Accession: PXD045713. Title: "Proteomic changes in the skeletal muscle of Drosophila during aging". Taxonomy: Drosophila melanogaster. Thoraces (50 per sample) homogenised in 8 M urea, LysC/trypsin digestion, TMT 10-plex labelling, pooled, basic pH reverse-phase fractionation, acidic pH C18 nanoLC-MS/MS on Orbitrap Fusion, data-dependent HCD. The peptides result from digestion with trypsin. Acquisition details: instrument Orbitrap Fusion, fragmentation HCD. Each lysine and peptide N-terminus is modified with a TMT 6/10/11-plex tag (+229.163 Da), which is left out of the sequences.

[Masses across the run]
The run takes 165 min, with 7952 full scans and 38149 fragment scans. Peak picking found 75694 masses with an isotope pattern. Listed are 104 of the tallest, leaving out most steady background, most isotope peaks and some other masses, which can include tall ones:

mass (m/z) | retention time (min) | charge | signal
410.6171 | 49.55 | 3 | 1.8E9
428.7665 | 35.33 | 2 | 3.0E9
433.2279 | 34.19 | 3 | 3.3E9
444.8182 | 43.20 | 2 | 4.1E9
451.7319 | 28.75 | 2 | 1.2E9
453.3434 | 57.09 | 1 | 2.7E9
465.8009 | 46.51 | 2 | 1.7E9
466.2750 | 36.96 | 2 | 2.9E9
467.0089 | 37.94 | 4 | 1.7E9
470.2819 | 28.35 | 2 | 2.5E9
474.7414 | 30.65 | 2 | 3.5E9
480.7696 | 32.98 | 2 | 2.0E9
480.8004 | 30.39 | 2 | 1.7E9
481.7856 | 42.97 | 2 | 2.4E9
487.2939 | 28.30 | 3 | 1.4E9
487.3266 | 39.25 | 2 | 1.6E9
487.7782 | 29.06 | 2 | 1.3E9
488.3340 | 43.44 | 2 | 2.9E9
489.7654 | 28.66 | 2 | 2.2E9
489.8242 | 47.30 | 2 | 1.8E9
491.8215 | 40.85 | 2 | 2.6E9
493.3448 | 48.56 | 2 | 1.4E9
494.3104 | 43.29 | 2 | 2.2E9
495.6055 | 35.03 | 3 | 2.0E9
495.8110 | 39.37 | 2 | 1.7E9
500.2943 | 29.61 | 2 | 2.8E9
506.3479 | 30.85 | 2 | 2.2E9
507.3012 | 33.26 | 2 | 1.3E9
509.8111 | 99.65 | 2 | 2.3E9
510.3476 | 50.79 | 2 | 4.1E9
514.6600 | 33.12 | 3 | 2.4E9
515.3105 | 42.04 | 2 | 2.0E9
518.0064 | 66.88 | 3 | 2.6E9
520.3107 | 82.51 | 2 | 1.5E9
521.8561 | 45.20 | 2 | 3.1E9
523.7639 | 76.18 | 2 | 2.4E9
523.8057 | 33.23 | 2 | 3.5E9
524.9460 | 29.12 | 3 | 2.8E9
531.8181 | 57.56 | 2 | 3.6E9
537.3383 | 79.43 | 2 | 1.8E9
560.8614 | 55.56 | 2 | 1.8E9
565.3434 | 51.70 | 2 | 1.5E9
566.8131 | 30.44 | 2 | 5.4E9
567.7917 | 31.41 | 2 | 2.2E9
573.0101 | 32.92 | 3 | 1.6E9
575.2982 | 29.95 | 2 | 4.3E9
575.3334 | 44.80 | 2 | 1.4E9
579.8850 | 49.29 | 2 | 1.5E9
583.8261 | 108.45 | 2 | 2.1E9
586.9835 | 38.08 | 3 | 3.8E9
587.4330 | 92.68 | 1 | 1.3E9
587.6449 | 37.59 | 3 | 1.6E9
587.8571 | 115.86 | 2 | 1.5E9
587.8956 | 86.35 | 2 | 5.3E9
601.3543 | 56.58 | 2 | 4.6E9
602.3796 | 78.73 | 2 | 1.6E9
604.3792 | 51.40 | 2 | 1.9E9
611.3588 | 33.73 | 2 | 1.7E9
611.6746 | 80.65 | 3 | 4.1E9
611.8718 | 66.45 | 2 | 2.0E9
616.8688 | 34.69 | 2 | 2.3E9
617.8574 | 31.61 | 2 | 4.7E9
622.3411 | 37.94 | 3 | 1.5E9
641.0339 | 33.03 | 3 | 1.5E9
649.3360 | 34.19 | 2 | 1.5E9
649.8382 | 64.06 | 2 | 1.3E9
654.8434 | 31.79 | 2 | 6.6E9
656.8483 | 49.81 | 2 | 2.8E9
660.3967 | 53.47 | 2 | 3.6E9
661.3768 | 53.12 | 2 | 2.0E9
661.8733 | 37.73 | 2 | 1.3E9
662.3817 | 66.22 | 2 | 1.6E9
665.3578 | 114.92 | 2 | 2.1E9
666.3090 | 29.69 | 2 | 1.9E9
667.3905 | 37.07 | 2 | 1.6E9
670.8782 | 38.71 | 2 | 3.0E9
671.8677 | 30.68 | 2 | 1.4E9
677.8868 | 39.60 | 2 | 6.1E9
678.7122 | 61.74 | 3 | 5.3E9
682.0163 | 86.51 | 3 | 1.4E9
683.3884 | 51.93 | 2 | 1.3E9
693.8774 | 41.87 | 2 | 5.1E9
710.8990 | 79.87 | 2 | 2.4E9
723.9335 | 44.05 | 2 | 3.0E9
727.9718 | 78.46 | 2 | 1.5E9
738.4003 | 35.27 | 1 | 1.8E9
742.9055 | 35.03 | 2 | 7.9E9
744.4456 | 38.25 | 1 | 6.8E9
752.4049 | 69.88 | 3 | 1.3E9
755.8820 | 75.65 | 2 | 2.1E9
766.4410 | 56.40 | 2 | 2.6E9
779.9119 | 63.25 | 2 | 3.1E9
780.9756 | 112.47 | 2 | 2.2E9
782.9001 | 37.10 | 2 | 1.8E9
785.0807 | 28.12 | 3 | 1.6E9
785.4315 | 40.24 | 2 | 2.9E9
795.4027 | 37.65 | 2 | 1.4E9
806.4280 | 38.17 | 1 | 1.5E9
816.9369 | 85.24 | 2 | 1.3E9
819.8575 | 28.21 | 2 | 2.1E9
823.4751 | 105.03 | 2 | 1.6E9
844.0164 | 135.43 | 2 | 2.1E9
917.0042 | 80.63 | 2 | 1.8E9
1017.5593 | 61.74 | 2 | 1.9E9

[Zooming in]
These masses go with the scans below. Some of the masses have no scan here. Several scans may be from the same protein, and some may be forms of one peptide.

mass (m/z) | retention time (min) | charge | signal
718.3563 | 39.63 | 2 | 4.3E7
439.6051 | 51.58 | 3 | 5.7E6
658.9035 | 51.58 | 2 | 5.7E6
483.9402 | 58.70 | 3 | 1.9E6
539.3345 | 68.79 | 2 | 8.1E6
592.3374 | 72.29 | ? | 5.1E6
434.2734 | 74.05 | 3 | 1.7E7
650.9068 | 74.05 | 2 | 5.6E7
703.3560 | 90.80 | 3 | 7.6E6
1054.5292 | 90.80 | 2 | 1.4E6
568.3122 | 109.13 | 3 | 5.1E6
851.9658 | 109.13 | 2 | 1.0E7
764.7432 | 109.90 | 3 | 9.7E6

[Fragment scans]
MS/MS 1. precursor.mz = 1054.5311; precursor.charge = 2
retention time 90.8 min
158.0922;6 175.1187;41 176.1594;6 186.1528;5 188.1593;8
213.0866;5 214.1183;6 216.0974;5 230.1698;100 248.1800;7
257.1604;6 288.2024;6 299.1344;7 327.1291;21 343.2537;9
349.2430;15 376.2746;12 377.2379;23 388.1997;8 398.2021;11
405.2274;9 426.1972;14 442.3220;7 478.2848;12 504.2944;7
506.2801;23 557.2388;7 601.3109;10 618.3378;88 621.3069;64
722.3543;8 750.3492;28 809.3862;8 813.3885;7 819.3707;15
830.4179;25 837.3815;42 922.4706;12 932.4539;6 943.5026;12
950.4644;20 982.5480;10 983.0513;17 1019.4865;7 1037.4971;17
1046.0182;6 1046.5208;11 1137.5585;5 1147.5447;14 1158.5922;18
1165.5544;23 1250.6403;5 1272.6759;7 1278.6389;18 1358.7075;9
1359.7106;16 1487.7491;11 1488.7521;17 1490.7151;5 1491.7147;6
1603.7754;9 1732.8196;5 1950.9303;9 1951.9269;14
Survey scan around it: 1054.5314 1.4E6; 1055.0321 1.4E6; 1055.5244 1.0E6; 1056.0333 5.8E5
Annotated peaks:
175.1187 → y(1)+
405.2274 → y(3)+
504.2944 → y(4)+
618.3378 → y(5)+
830.4179 → y(7)+
943.5026 → y(8)+
1158.5922 → y(10)+
1358.7075 → y(12)+
1487.7491 → y(13)+
377.2379 → b(1)+
506.2801 → b(2)+
621.3069 → b(3)+
750.3492 → b(4)+
837.3815 → b(5)+
950.4644 → b(6)+
1037.4971 → b(7)+
1165.5544 → b(8)+
1278.6389 → b(9)+
1490.7151 → b(11)+
158.0922 → y(1)-NH3+
257.1604 → y(2)-NH3+
388.1997 → y(3)-NH3+
601.3109 → y(5)-NH3+
813.3885 → y(7)-NH3+
819.3707 → b(5)-H2O+
932.4539 → b(6)-H2O+
1019.4865 → b(7)-H2O+
1147.5447 → b(8)-H2O+
349.2430 → a(1)+
478.2848 → a(2)+
722.3543 → a(4)+
809.3862 → a(5)+
922.4706 → a(6)+
1137.5585 → a(8)+
1250.6403 → a(9)+
1046.0182 → precursor-NH3++
213.0866 → int(PD)
214.1183 → int(NV)
216.0974 → int(SQ)
327.1291 → int(PDN)
426.1972 → int(PDNV)
557.2388 → int(PDNVM)
230.1698 → cleaved tag
1046.5208 → precursor-NH3++ isotope
1488.7521 → y(13)+ isotope
1491.7147 → b(11)+ isotope
Candidate peptides:
1. FEDESISQLPDNVMVR - 99%

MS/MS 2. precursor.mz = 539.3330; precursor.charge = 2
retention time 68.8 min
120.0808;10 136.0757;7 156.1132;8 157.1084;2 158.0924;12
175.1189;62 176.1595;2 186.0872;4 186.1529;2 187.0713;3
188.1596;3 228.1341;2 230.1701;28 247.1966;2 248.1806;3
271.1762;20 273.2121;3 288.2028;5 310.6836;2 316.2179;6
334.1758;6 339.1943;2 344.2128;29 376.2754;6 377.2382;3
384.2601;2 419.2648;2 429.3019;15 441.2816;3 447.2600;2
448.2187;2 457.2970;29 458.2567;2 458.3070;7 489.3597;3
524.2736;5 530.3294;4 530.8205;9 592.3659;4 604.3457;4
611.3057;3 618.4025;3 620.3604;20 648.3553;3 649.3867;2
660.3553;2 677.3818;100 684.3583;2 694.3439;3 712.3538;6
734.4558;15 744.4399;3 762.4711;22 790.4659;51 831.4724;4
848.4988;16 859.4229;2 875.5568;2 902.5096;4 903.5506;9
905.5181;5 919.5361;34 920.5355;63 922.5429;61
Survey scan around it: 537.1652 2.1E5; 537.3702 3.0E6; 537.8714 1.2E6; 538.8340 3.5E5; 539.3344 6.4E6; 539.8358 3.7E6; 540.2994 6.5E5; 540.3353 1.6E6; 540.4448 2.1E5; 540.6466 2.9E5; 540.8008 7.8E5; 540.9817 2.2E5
Annotated peaks:
175.1189 → y(1)+
288.2028 → y(2)+
458.3070 → y(4)+
734.4558 → y(6)+
344.2128 → b(1)+
457.2970 → b(2)+
620.3604 → b(3)+
677.3818 → b(4)+
790.4659 → b(5)+
903.5506 → b(6)+
157.1084 → y(1)-H2O+
158.0924 → y(1)-NH3+
271.1762 → y(2)-NH3+
384.2601 → y(3)-NH3+
441.2816 → y(4)-NH3+
604.3457 → y(5)-NH3+
660.3553 → b(4)-NH3+
316.2179 → a(1)+
429.3019 → a(2)+
592.3659 → a(3)+
649.3867 → a(4)+
762.4711 → a(5)+
875.5568 → a(6)+
530.3294 → precursor-H2O++
530.8205 → precursor-NH3++
334.1758 → int(IYG)
447.2600 → int(IYGI)
136.0757 → imm. Y
230.1701 → cleaved tag
Candidate peptides:
1. NIYGILR - 99%

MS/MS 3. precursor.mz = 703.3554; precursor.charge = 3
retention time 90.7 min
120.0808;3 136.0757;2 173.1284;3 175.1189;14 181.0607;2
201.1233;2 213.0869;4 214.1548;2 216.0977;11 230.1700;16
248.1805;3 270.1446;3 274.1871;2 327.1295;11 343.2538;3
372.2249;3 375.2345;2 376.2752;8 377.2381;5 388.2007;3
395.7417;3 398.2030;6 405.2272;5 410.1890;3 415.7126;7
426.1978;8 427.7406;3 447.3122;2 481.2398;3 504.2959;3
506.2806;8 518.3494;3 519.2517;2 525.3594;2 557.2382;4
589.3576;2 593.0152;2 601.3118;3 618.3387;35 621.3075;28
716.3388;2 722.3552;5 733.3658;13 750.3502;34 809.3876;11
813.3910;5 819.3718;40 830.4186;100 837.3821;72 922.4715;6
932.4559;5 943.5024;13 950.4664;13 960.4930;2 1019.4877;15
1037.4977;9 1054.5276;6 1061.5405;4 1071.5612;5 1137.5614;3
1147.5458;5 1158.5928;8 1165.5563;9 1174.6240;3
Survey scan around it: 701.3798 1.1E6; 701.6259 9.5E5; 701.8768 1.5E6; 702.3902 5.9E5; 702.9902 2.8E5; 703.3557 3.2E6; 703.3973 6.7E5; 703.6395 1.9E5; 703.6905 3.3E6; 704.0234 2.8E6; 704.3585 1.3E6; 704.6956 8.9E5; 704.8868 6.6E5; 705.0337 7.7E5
Same neutral mass as scan 1, at another charge and at about the same time. The peaks in common include scan 1's b(8)+, y(1)+, y(3)+, y(4)+, y(5)+, y(7)+, y(8)+ and y(10)+.
Annotated peaks:
175.1189 → y(1)+
274.1871 → y(2)+
405.2272 → y(3)+
504.2959 → y(4)+
618.3387 → y(5)+
733.3658 → y(6)+
830.4186 → y(7)+
415.7126 → y(7)++
943.5024 → y(8)+
1071.5612 → y(9)+
1158.5928 → y(10)+
377.2381 → b(1)+
506.2806 → b(2)+
621.3075 → b(3)+
750.3502 → b(4)+
837.3821 → b(5)+
950.4664 → b(6)+
1037.4977 → b(7)+
1165.5563 → b(8)+
388.2007 → y(3)-NH3+
601.3118 → y(5)-NH3+
716.3388 → y(6)-NH3+
813.3910 → y(7)-NH3+
1054.5276 → y(9)-NH3+
819.3718 → b(5)-H2O+
932.4559 → b(6)-H2O+
1019.4877 → b(7)-H2O+
1147.5458 → b(8)-H2O+
722.3552 → a(4)+
809.3876 → a(5)+
922.4715 → a(6)+
1137.5614 → a(8)+
173.1284 → int(SI-CO)
201.1233 → int(SI)
213.0869 → int(PD)
216.0977 → int(SQ)
327.1295 → int(PDN)
426.1978 → int(PDNV)
557.2382 → int(PDNVM)
120.0808 → imm. F
230.1700 → cleaved tag
Candidate peptides:
1. FEDESISQLPDNVMVR - 99%

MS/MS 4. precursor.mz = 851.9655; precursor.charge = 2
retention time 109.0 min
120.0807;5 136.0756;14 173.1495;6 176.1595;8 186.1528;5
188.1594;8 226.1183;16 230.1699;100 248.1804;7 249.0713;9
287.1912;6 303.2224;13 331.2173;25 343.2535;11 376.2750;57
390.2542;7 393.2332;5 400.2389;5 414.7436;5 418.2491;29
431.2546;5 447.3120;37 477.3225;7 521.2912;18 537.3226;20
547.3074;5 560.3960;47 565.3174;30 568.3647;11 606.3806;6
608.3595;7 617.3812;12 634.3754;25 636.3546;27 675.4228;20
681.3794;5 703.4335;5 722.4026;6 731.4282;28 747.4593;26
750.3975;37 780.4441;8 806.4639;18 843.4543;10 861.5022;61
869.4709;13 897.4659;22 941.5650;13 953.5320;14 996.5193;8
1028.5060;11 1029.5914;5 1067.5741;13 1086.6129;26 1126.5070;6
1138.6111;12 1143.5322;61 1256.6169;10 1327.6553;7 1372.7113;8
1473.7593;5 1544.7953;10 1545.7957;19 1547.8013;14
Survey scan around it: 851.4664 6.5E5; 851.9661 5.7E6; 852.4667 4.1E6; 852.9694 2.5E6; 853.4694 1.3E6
Annotated peaks:
376.2750 → y(1)+
447.3120 → y(2)+
560.3960 → y(3)+
675.4228 → y(4)+
806.4639 → y(5)+
953.5320 → y(6)+
1067.5741 → y(7)+
1138.6111 → y(8)+
1372.7113 → y(10)+
331.2173 → b(1)+
418.2491 → b(2)+
565.3174 → b(3)+
636.3546 → b(4)+
750.3975 → b(5)+
897.4659 → b(6)+
1028.5060 → b(7)+
1143.5322 → b(8)+
1256.6169 → b(9)+
1327.6553 → b(10)+
400.2389 → b(2)-H2O+
547.3074 → b(3)-H2O+
1126.5070 → b(8)-NH3+
303.2224 → a(1)+
390.2542 → a(2)+
537.3226 → a(3)+
608.3595 → a(4)+
722.4026 → a(5)+
869.4709 → a(6)+
843.4543 → precursor-NH3++
120.0807 → imm. F
230.1699 → cleaved tag
Candidate peptides:
1. TSFANFMDIAK - 99%

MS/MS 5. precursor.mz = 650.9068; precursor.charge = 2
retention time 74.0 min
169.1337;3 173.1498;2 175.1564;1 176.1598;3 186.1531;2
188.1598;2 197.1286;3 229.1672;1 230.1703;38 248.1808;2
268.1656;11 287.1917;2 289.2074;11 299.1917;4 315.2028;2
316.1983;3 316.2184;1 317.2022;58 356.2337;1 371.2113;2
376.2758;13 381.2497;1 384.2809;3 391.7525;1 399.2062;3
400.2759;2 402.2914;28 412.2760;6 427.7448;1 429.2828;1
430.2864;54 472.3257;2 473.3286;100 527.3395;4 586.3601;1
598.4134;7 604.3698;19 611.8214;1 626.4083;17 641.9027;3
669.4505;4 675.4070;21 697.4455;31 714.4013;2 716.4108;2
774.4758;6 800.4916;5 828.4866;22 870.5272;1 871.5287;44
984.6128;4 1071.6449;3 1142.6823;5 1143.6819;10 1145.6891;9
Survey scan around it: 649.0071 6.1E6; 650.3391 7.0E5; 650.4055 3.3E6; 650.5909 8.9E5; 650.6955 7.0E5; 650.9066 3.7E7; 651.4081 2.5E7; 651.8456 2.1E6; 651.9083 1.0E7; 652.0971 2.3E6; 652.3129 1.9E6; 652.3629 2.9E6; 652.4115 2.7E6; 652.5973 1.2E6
Annotated peaks:
376.2758 → y(1)+
473.3286 → y(2)+
604.3698 → y(3)+
675.4070 → y(4)+
774.4758 → y(5)+
871.5287 → y(6)+
984.6128 → y(7)+
317.2022 → b(1)+
430.2864 → b(2)+
527.3395 → b(3)+
626.4083 → b(4)+
697.4455 → b(5)+
828.4866 → b(6)+
586.3601 → y(3)-H2O+
412.2760 → b(2)-H2O+
289.2074 → a(1)+
402.2914 → a(2)+
598.4134 → a(4)+
669.4505 → a(5)+
800.4916 → a(6)+
641.9027 → precursor-H2O++
169.1337 → int(PV-CO)
197.1286 → int(PV)
268.1656 → int(PVA)
381.2497 → int(LPVA)
399.2062 → int(PVAM)
230.1703 → cleaved tag
Candidate peptides:
1. SLPVAMPK - 99%

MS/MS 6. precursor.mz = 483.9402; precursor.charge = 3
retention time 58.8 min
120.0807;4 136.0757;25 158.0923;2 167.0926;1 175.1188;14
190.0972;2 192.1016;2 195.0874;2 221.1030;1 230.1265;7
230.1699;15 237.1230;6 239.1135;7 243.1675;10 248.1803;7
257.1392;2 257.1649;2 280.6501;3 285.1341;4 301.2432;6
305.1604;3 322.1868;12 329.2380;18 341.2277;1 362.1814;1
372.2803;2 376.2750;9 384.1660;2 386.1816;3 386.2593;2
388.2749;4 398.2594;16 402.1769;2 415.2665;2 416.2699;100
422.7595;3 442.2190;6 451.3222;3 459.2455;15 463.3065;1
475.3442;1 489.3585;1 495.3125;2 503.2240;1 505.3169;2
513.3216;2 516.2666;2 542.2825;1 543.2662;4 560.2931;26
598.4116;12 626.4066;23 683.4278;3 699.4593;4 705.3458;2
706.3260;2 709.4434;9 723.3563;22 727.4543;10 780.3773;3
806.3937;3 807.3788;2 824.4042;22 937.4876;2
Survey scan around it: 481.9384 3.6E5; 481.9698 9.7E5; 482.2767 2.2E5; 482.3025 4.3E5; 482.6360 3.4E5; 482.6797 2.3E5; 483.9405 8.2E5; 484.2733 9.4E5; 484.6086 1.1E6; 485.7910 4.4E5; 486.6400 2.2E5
Annotated peaks:
376.2750 → y(1)+
626.4066 → y(3)+
727.4543 → y(4)+
560.2931 → b(3)+
723.3563 → b(4)+
824.4042 → b(5)+
937.4876 → b(6)+
709.4434 → y(4)-H2O+
542.2825 → b(3)-H2O+
543.2662 → b(3)-NH3+
705.3458 → b(4)-H2O+
706.3260 → b(4)-NH3+
806.3937 → b(5)-H2O+
807.3788 → b(5)-NH3+
136.0757 → imm. Y
230.1699 → cleaved tag
Candidate peptides:
1. NESYTLHK - 90%

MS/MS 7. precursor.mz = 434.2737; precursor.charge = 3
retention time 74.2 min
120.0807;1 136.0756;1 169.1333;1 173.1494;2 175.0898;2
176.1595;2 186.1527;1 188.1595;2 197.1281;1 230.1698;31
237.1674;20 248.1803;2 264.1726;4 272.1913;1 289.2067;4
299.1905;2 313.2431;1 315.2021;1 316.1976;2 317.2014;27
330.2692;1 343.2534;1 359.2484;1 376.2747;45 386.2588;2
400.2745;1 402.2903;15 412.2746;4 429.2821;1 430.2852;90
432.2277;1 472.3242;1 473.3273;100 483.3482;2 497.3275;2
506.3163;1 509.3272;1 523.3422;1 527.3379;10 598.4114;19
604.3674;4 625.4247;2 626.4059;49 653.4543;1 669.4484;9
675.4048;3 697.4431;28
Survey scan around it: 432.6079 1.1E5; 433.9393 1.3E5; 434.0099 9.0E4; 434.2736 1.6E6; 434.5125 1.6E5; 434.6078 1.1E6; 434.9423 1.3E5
Same neutral mass as scan 5, in a different charge state and at about the same time. Shared peaks include that scan's b(2)+, b(3)+, b(4)+, b(5)+, y(1)+, y(2)+, y(3)+ and y(4)+.
Annotated peaks:
376.2747 → y(1)+
473.3273 → y(2)+
237.1674 → y(2)++
604.3674 → y(3)+
675.4048 → y(4)+
317.2014 → b(1)+
430.2852 → b(2)+
527.3379 → b(3)+
626.4059 → b(4)+
697.4431 → b(5)+
359.2484 → y(1)-NH3+
412.2746 → b(2)-H2O+
509.3272 → b(3)-H2O+
289.2067 → a(1)+
402.2903 → a(2)+
598.4114 → a(4)+
669.4484 → a(5)+
169.1333 → int(PV-CO)
197.1281 → int(PV)
230.1698 → cleaved tag
Candidate peptides:
1. SLPVAMPK - 99%

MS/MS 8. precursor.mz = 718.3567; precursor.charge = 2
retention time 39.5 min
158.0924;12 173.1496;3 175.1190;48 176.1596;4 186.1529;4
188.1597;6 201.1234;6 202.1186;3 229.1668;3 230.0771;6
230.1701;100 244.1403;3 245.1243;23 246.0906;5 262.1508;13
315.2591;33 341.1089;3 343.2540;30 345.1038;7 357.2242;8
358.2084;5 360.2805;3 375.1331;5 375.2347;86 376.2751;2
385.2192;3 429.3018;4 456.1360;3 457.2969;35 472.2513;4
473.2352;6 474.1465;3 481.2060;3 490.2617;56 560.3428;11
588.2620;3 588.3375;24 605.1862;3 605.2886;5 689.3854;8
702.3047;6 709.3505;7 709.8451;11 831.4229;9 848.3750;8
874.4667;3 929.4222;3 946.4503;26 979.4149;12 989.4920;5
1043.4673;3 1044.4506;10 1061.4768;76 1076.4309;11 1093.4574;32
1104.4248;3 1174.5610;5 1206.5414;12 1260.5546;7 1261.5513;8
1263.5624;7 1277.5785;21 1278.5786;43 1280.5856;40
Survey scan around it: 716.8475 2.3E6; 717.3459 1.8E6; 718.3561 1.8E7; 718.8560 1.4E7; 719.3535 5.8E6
Annotated peaks:
175.1190 → y(1)+
262.1508 → y(2)+
375.2347 → y(3)+
490.2617 → y(4)+
605.2886 → y(5)+
848.3750 → y(7)+
979.4149 → y(8)+
1093.4574 → y(9)+
343.2540 → b(1)+
457.2969 → b(2)+
588.3375 → b(3)+
831.4229 → b(5)+
946.4503 → b(6)+
1061.4768 → b(7)+
1174.5610 → b(8)+
158.0924 → y(1)-NH3+
244.1403 → y(2)-H2O+
245.1243 → y(2)-NH3+
357.2242 → y(3)-H2O+
358.2084 → y(3)-NH3+
472.2513 → y(4)-H2O+
473.2352 → y(4)-NH3+
588.2620 → y(5)-NH3+
702.3047 → y(6)-NH3+
481.2060 → y(8)-H2O++
1076.4309 → y(9)-NH3+
929.4222 → b(6)-NH3+
1043.4673 → b(7)-H2O+
1044.4506 → b(7)-NH3+
315.2591 → a(1)+
429.3018 → a(2)+
560.3428 → a(3)+
709.3505 → precursor-H2O++
709.8451 → precursor-NH3++
201.1234 → int(IS)
230.0771 → int(ND)
246.0906 → int(NM)
345.1038 → int(NDD)
375.1331 → int(NME)
474.1465 → int(ENDD)
230.1701 → cleaved tag
Candidate peptides:
1. INMENDDISR - 99%

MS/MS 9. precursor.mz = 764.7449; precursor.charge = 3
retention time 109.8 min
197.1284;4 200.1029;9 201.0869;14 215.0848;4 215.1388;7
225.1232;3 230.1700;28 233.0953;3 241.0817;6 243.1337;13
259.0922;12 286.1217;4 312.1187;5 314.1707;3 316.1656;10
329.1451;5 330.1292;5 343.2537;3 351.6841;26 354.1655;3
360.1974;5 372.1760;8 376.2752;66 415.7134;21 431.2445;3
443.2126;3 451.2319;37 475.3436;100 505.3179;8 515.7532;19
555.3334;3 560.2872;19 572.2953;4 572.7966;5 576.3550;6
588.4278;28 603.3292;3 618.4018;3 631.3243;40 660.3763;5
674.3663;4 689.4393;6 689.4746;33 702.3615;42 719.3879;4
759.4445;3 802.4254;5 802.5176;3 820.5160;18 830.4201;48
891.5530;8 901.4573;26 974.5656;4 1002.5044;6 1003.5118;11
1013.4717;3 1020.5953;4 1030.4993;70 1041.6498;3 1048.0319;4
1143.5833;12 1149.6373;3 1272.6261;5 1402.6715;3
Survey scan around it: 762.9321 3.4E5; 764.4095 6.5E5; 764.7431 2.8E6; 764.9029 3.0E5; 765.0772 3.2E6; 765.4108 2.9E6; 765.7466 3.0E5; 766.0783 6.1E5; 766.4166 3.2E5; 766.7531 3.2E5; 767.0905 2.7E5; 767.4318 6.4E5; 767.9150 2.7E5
Annotated peaks:
376.2752 → y(1)+
475.3436 → y(2)+
588.4278 → y(3)+
689.4746 → y(4)+
820.5160 → y(5)+
891.5530 → y(6)+
1020.5953 → y(7)+
1149.6373 → y(8)+
431.2445 → b(2)+
560.2872 → b(3)+
631.3243 → b(4)+
702.3615 → b(5)+
830.4201 → b(6)+
901.4573 → b(7)+
1030.4993 → b(8)+
1143.5833 → b(9)+
1272.6261 → b(10)+
1013.4717 → b(8)-NH3+
603.3292 → a(4)+
674.3663 → a(5)+
802.4254 → a(6)+
1002.5044 → a(8)+
197.1284 → int(TI-H2O)
200.1029 → int(AQ)
201.0869 → int(EA)
215.0848 → int(MT-H2O)
215.1388 → int(TI)
225.1232 → int(EI-H2O)
233.0953 → int(MT)
241.0817 → int(EE-H2O)
243.1337 → int(EI)
259.0922 → int(EE)
312.1187 → int(EEA-H2O)
314.1707 → int(AEI)
329.1451 → int(QAE)
330.1292 → int(EEA)
354.1655 → int(EIE-H2O)
372.1760 → int(EIE)
443.2126 → int(AEIE)
230.1700 → cleaved tag
Candidate peptides:
1. SNEAAQAEIEEAMTIVK - 99%

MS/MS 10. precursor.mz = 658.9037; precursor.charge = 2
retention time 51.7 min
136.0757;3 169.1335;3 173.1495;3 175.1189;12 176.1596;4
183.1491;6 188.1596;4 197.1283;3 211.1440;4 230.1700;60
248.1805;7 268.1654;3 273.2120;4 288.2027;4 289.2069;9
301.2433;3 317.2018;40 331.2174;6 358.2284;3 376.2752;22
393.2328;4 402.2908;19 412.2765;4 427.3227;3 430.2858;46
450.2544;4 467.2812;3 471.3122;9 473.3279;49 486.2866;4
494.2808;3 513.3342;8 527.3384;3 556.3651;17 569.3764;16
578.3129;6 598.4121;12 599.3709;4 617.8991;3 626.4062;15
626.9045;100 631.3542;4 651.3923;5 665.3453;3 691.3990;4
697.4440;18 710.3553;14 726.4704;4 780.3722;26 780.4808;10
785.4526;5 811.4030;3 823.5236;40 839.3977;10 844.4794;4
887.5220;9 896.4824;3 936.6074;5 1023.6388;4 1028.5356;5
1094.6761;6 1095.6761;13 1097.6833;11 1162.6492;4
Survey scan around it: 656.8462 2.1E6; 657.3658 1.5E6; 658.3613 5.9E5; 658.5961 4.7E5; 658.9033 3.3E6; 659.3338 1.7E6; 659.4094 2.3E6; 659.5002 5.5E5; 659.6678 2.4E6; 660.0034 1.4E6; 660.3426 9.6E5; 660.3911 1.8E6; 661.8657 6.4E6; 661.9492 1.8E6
Against scan 7, the neutral mass is about 15.99 Da heavier. The peaks in common include scan 7's b(1)+, b(2)+, b(3)+, b(4)+, b(5)+, y(1)+ and y(2)+. Moved by the same mass: that scan's y(4)+ to 691.3990.
Annotated peaks:
376.2752 → y(1)+
473.3279 → y(2)+
691.3990 → y(4)+
887.5220 → y(6)+
317.2018 → b(1)+
430.2858 → b(2)+
527.3384 → b(3)+
626.4062 → b(4)+
697.4440 → b(5)+
844.4794 → b(6)+
556.3651 → y(3)-CH4SO+
726.4704 → y(5)-CH4SO+
823.5236 → y(6)-CH4SO+
936.6074 → y(7)-CH4SO+
412.2765 → b(2)-H2O+
780.4808 → b(6)-CH4SO+
289.2069 → a(1)+
402.2908 → a(2)+
598.4121 → a(4)+
626.9045 → precursor-CH4SO++
268.1654 → int(PVA)
230.1700 → cleaved tag
Candidate peptides:
1. SLPVAM[Oxidation]PK - 99%

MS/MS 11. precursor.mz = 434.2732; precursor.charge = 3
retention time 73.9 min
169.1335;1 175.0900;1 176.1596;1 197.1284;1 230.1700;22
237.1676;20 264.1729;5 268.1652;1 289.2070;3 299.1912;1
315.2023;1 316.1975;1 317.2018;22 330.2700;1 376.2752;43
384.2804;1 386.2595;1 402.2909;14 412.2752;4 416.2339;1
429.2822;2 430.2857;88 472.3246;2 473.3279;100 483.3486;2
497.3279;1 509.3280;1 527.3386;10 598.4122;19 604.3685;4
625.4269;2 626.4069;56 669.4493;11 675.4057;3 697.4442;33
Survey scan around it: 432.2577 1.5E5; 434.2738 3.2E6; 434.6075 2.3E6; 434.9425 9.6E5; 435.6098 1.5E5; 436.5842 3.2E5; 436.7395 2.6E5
The same neutral mass as scan 5, at another charge and at about the same time. The peaks in common include that scan's b(2)+, b(3)+, b(4)+, b(5)+, y(1)+, y(2)+, y(3)+ and y(4)+.
Annotated peaks:
376.2752 → y(1)+
473.3279 → y(2)+
237.1676 → y(2)++
604.3685 → y(3)+
675.4057 → y(4)+
317.2018 → b(1)+
430.2857 → b(2)+
527.3386 → b(3)+
626.4069 → b(4)+
697.4442 → b(5)+
412.2752 → b(2)-H2O+
509.3280 → b(3)-H2O+
289.2070 → a(1)+
402.2909 → a(2)+
598.4122 → a(4)+
669.4493 → a(5)+
169.1335 → int(PV-CO)
197.1284 → int(PV)
268.1652 → int(PVA)
230.1700 → cleaved tag
Candidate peptides:
1. SLPVAMPK - 99%

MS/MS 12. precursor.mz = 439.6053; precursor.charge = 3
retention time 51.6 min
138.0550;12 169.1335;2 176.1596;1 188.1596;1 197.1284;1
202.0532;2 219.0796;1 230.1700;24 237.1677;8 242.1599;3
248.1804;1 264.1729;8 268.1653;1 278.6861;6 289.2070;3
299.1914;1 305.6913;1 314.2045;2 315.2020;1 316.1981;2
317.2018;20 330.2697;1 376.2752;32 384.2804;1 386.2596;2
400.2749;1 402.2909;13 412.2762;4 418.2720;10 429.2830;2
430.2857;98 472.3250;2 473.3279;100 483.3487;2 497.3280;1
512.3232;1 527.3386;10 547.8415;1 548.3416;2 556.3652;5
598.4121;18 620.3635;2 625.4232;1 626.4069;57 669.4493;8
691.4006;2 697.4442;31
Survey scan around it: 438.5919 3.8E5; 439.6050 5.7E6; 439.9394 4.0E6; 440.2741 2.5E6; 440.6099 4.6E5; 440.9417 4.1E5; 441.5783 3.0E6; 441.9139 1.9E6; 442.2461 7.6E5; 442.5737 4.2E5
Same neutral mass as scan 10, in a different charge state and at about the same time. Shared peaks include that scan's b(1)+, b(2)+, b(3)+, b(4)+, b(5)+, y(1)+, y(2)+ and y(4)+.
Annotated peaks:
376.2752 → y(1)+
473.3279 → y(2)+
237.1677 → y(2)++
620.3635 → y(3)+
691.4006 → y(4)+
317.2018 → b(1)+
430.2857 → b(2)+
527.3386 → b(3)+
626.4069 → b(4)+
697.4442 → b(5)+
556.3652 → y(3)-CH4SO+
412.2762 → b(2)-H2O+
289.2070 → a(1)+
402.2909 → a(2)+
598.4121 → a(4)+
669.4493 → a(5)+
418.2720 → precursor-CH4SO+++
169.1335 → int(PV-CO)
197.1284 → int(PV)
219.0796 → int(AM[Oxidation])
268.1653 → int(PVA)
230.1700 → cleaved tag
Candidate peptides:
1. SLPVAM[Oxidation]PK - 99%

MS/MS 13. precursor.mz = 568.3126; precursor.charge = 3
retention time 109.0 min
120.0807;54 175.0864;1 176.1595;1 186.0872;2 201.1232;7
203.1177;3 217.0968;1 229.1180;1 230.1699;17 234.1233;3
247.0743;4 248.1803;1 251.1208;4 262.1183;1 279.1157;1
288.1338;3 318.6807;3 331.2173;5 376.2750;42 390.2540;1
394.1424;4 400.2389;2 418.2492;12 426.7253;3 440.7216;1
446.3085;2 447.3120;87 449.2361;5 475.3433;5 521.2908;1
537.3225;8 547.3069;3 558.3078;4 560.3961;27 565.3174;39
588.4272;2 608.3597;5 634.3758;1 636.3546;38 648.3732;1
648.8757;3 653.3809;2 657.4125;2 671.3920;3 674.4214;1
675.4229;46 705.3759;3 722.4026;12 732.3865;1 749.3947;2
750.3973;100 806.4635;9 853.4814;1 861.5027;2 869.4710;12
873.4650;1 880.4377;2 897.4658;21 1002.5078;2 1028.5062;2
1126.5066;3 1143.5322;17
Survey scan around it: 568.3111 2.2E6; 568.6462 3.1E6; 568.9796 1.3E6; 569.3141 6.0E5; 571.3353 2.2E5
The same neutral mass as scan 4, at another charge and at about the same time. The peaks in common include that scan's b(6)+, b(7)+, b(8)+, y(1)+, y(2)+, y(3)+, y(4)+ and y(5)+.
Annotated peaks:
376.2750 → y(1)+
447.3120 → y(2)+
560.3961 → y(3)+
675.4229 → y(4)+
806.4635 → y(5)+
331.2173 → b(1)+
418.2492 → b(2)+
565.3174 → b(3)+
636.3546 → b(4)+
750.3973 → b(5)+
897.4658 → b(6)+
1028.5062 → b(7)+
1143.5322 → b(8)+
657.4125 → y(4)-H2O+
400.2389 → b(2)-H2O+
547.3069 → b(3)-H2O+
732.3865 → b(5)-H2O+
880.4377 → b(6)-NH3+
1126.5066 → b(8)-NH3+
390.2540 → a(2)+
537.3225 → a(3)+
608.3597 → a(4)+
722.4026 → a(5)+
869.4710 → a(6)+
186.0872 → int(AN)
201.1232 → int(DI-CO)
229.1180 → int(DI)
234.1233 → int(NF-CO)
247.0743 → int(MD)
251.1208 → int(FM-CO)
262.1183 → int(NF)
279.1157 → int(FM)
394.1424 → int(FMD)
120.0807 → imm. F
230.1699 → cleaved tag
Candidate peptides:
1. TSFANFMDIAK - 99%

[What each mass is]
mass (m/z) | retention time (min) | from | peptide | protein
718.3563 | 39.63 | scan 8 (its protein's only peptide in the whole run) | INMENDDISR | rl (rests on one peptide)
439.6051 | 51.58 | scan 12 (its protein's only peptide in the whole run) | SLPVAM[Oxidation]PK | RH26422p (Q8SXF6) (rests on one peptide)
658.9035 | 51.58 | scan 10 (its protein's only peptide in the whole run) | SLPVAM[Oxidation]PK | RH26422p (Q8SXF6) (rests on one peptide)
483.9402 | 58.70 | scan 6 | NESYTLHK | Rpt6
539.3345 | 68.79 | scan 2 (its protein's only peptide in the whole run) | NIYGILR | FI19410p1 (H5V8B2) (rests on one peptide)
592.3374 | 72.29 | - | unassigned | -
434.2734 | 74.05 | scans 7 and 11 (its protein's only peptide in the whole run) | SLPVAMPK | RH26422p (Q8SXF6) (rests on one peptide)
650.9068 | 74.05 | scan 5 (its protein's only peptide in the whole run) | SLPVAMPK | RH26422p (Q8SXF6) (rests on one peptide)
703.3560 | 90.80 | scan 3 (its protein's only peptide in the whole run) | FEDESISQLPDNVMVR | UDP-glucuronosyltransferase (Q4V5F2) (rests on one peptide)
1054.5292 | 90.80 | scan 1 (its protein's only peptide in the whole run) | FEDESISQLPDNVMVR | UDP-glucuronosyltransferase (Q4V5F2) (rests on one peptide)
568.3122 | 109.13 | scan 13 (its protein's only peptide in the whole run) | TSFANFMDIAK | eIF2beta (rests on one peptide)
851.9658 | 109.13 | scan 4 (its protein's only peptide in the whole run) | TSFANFMDIAK | eIF2beta (rests on one peptide)
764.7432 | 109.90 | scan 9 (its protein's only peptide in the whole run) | SNEAAQAEIEEAMTIVK | Srp54 (rests on one peptide)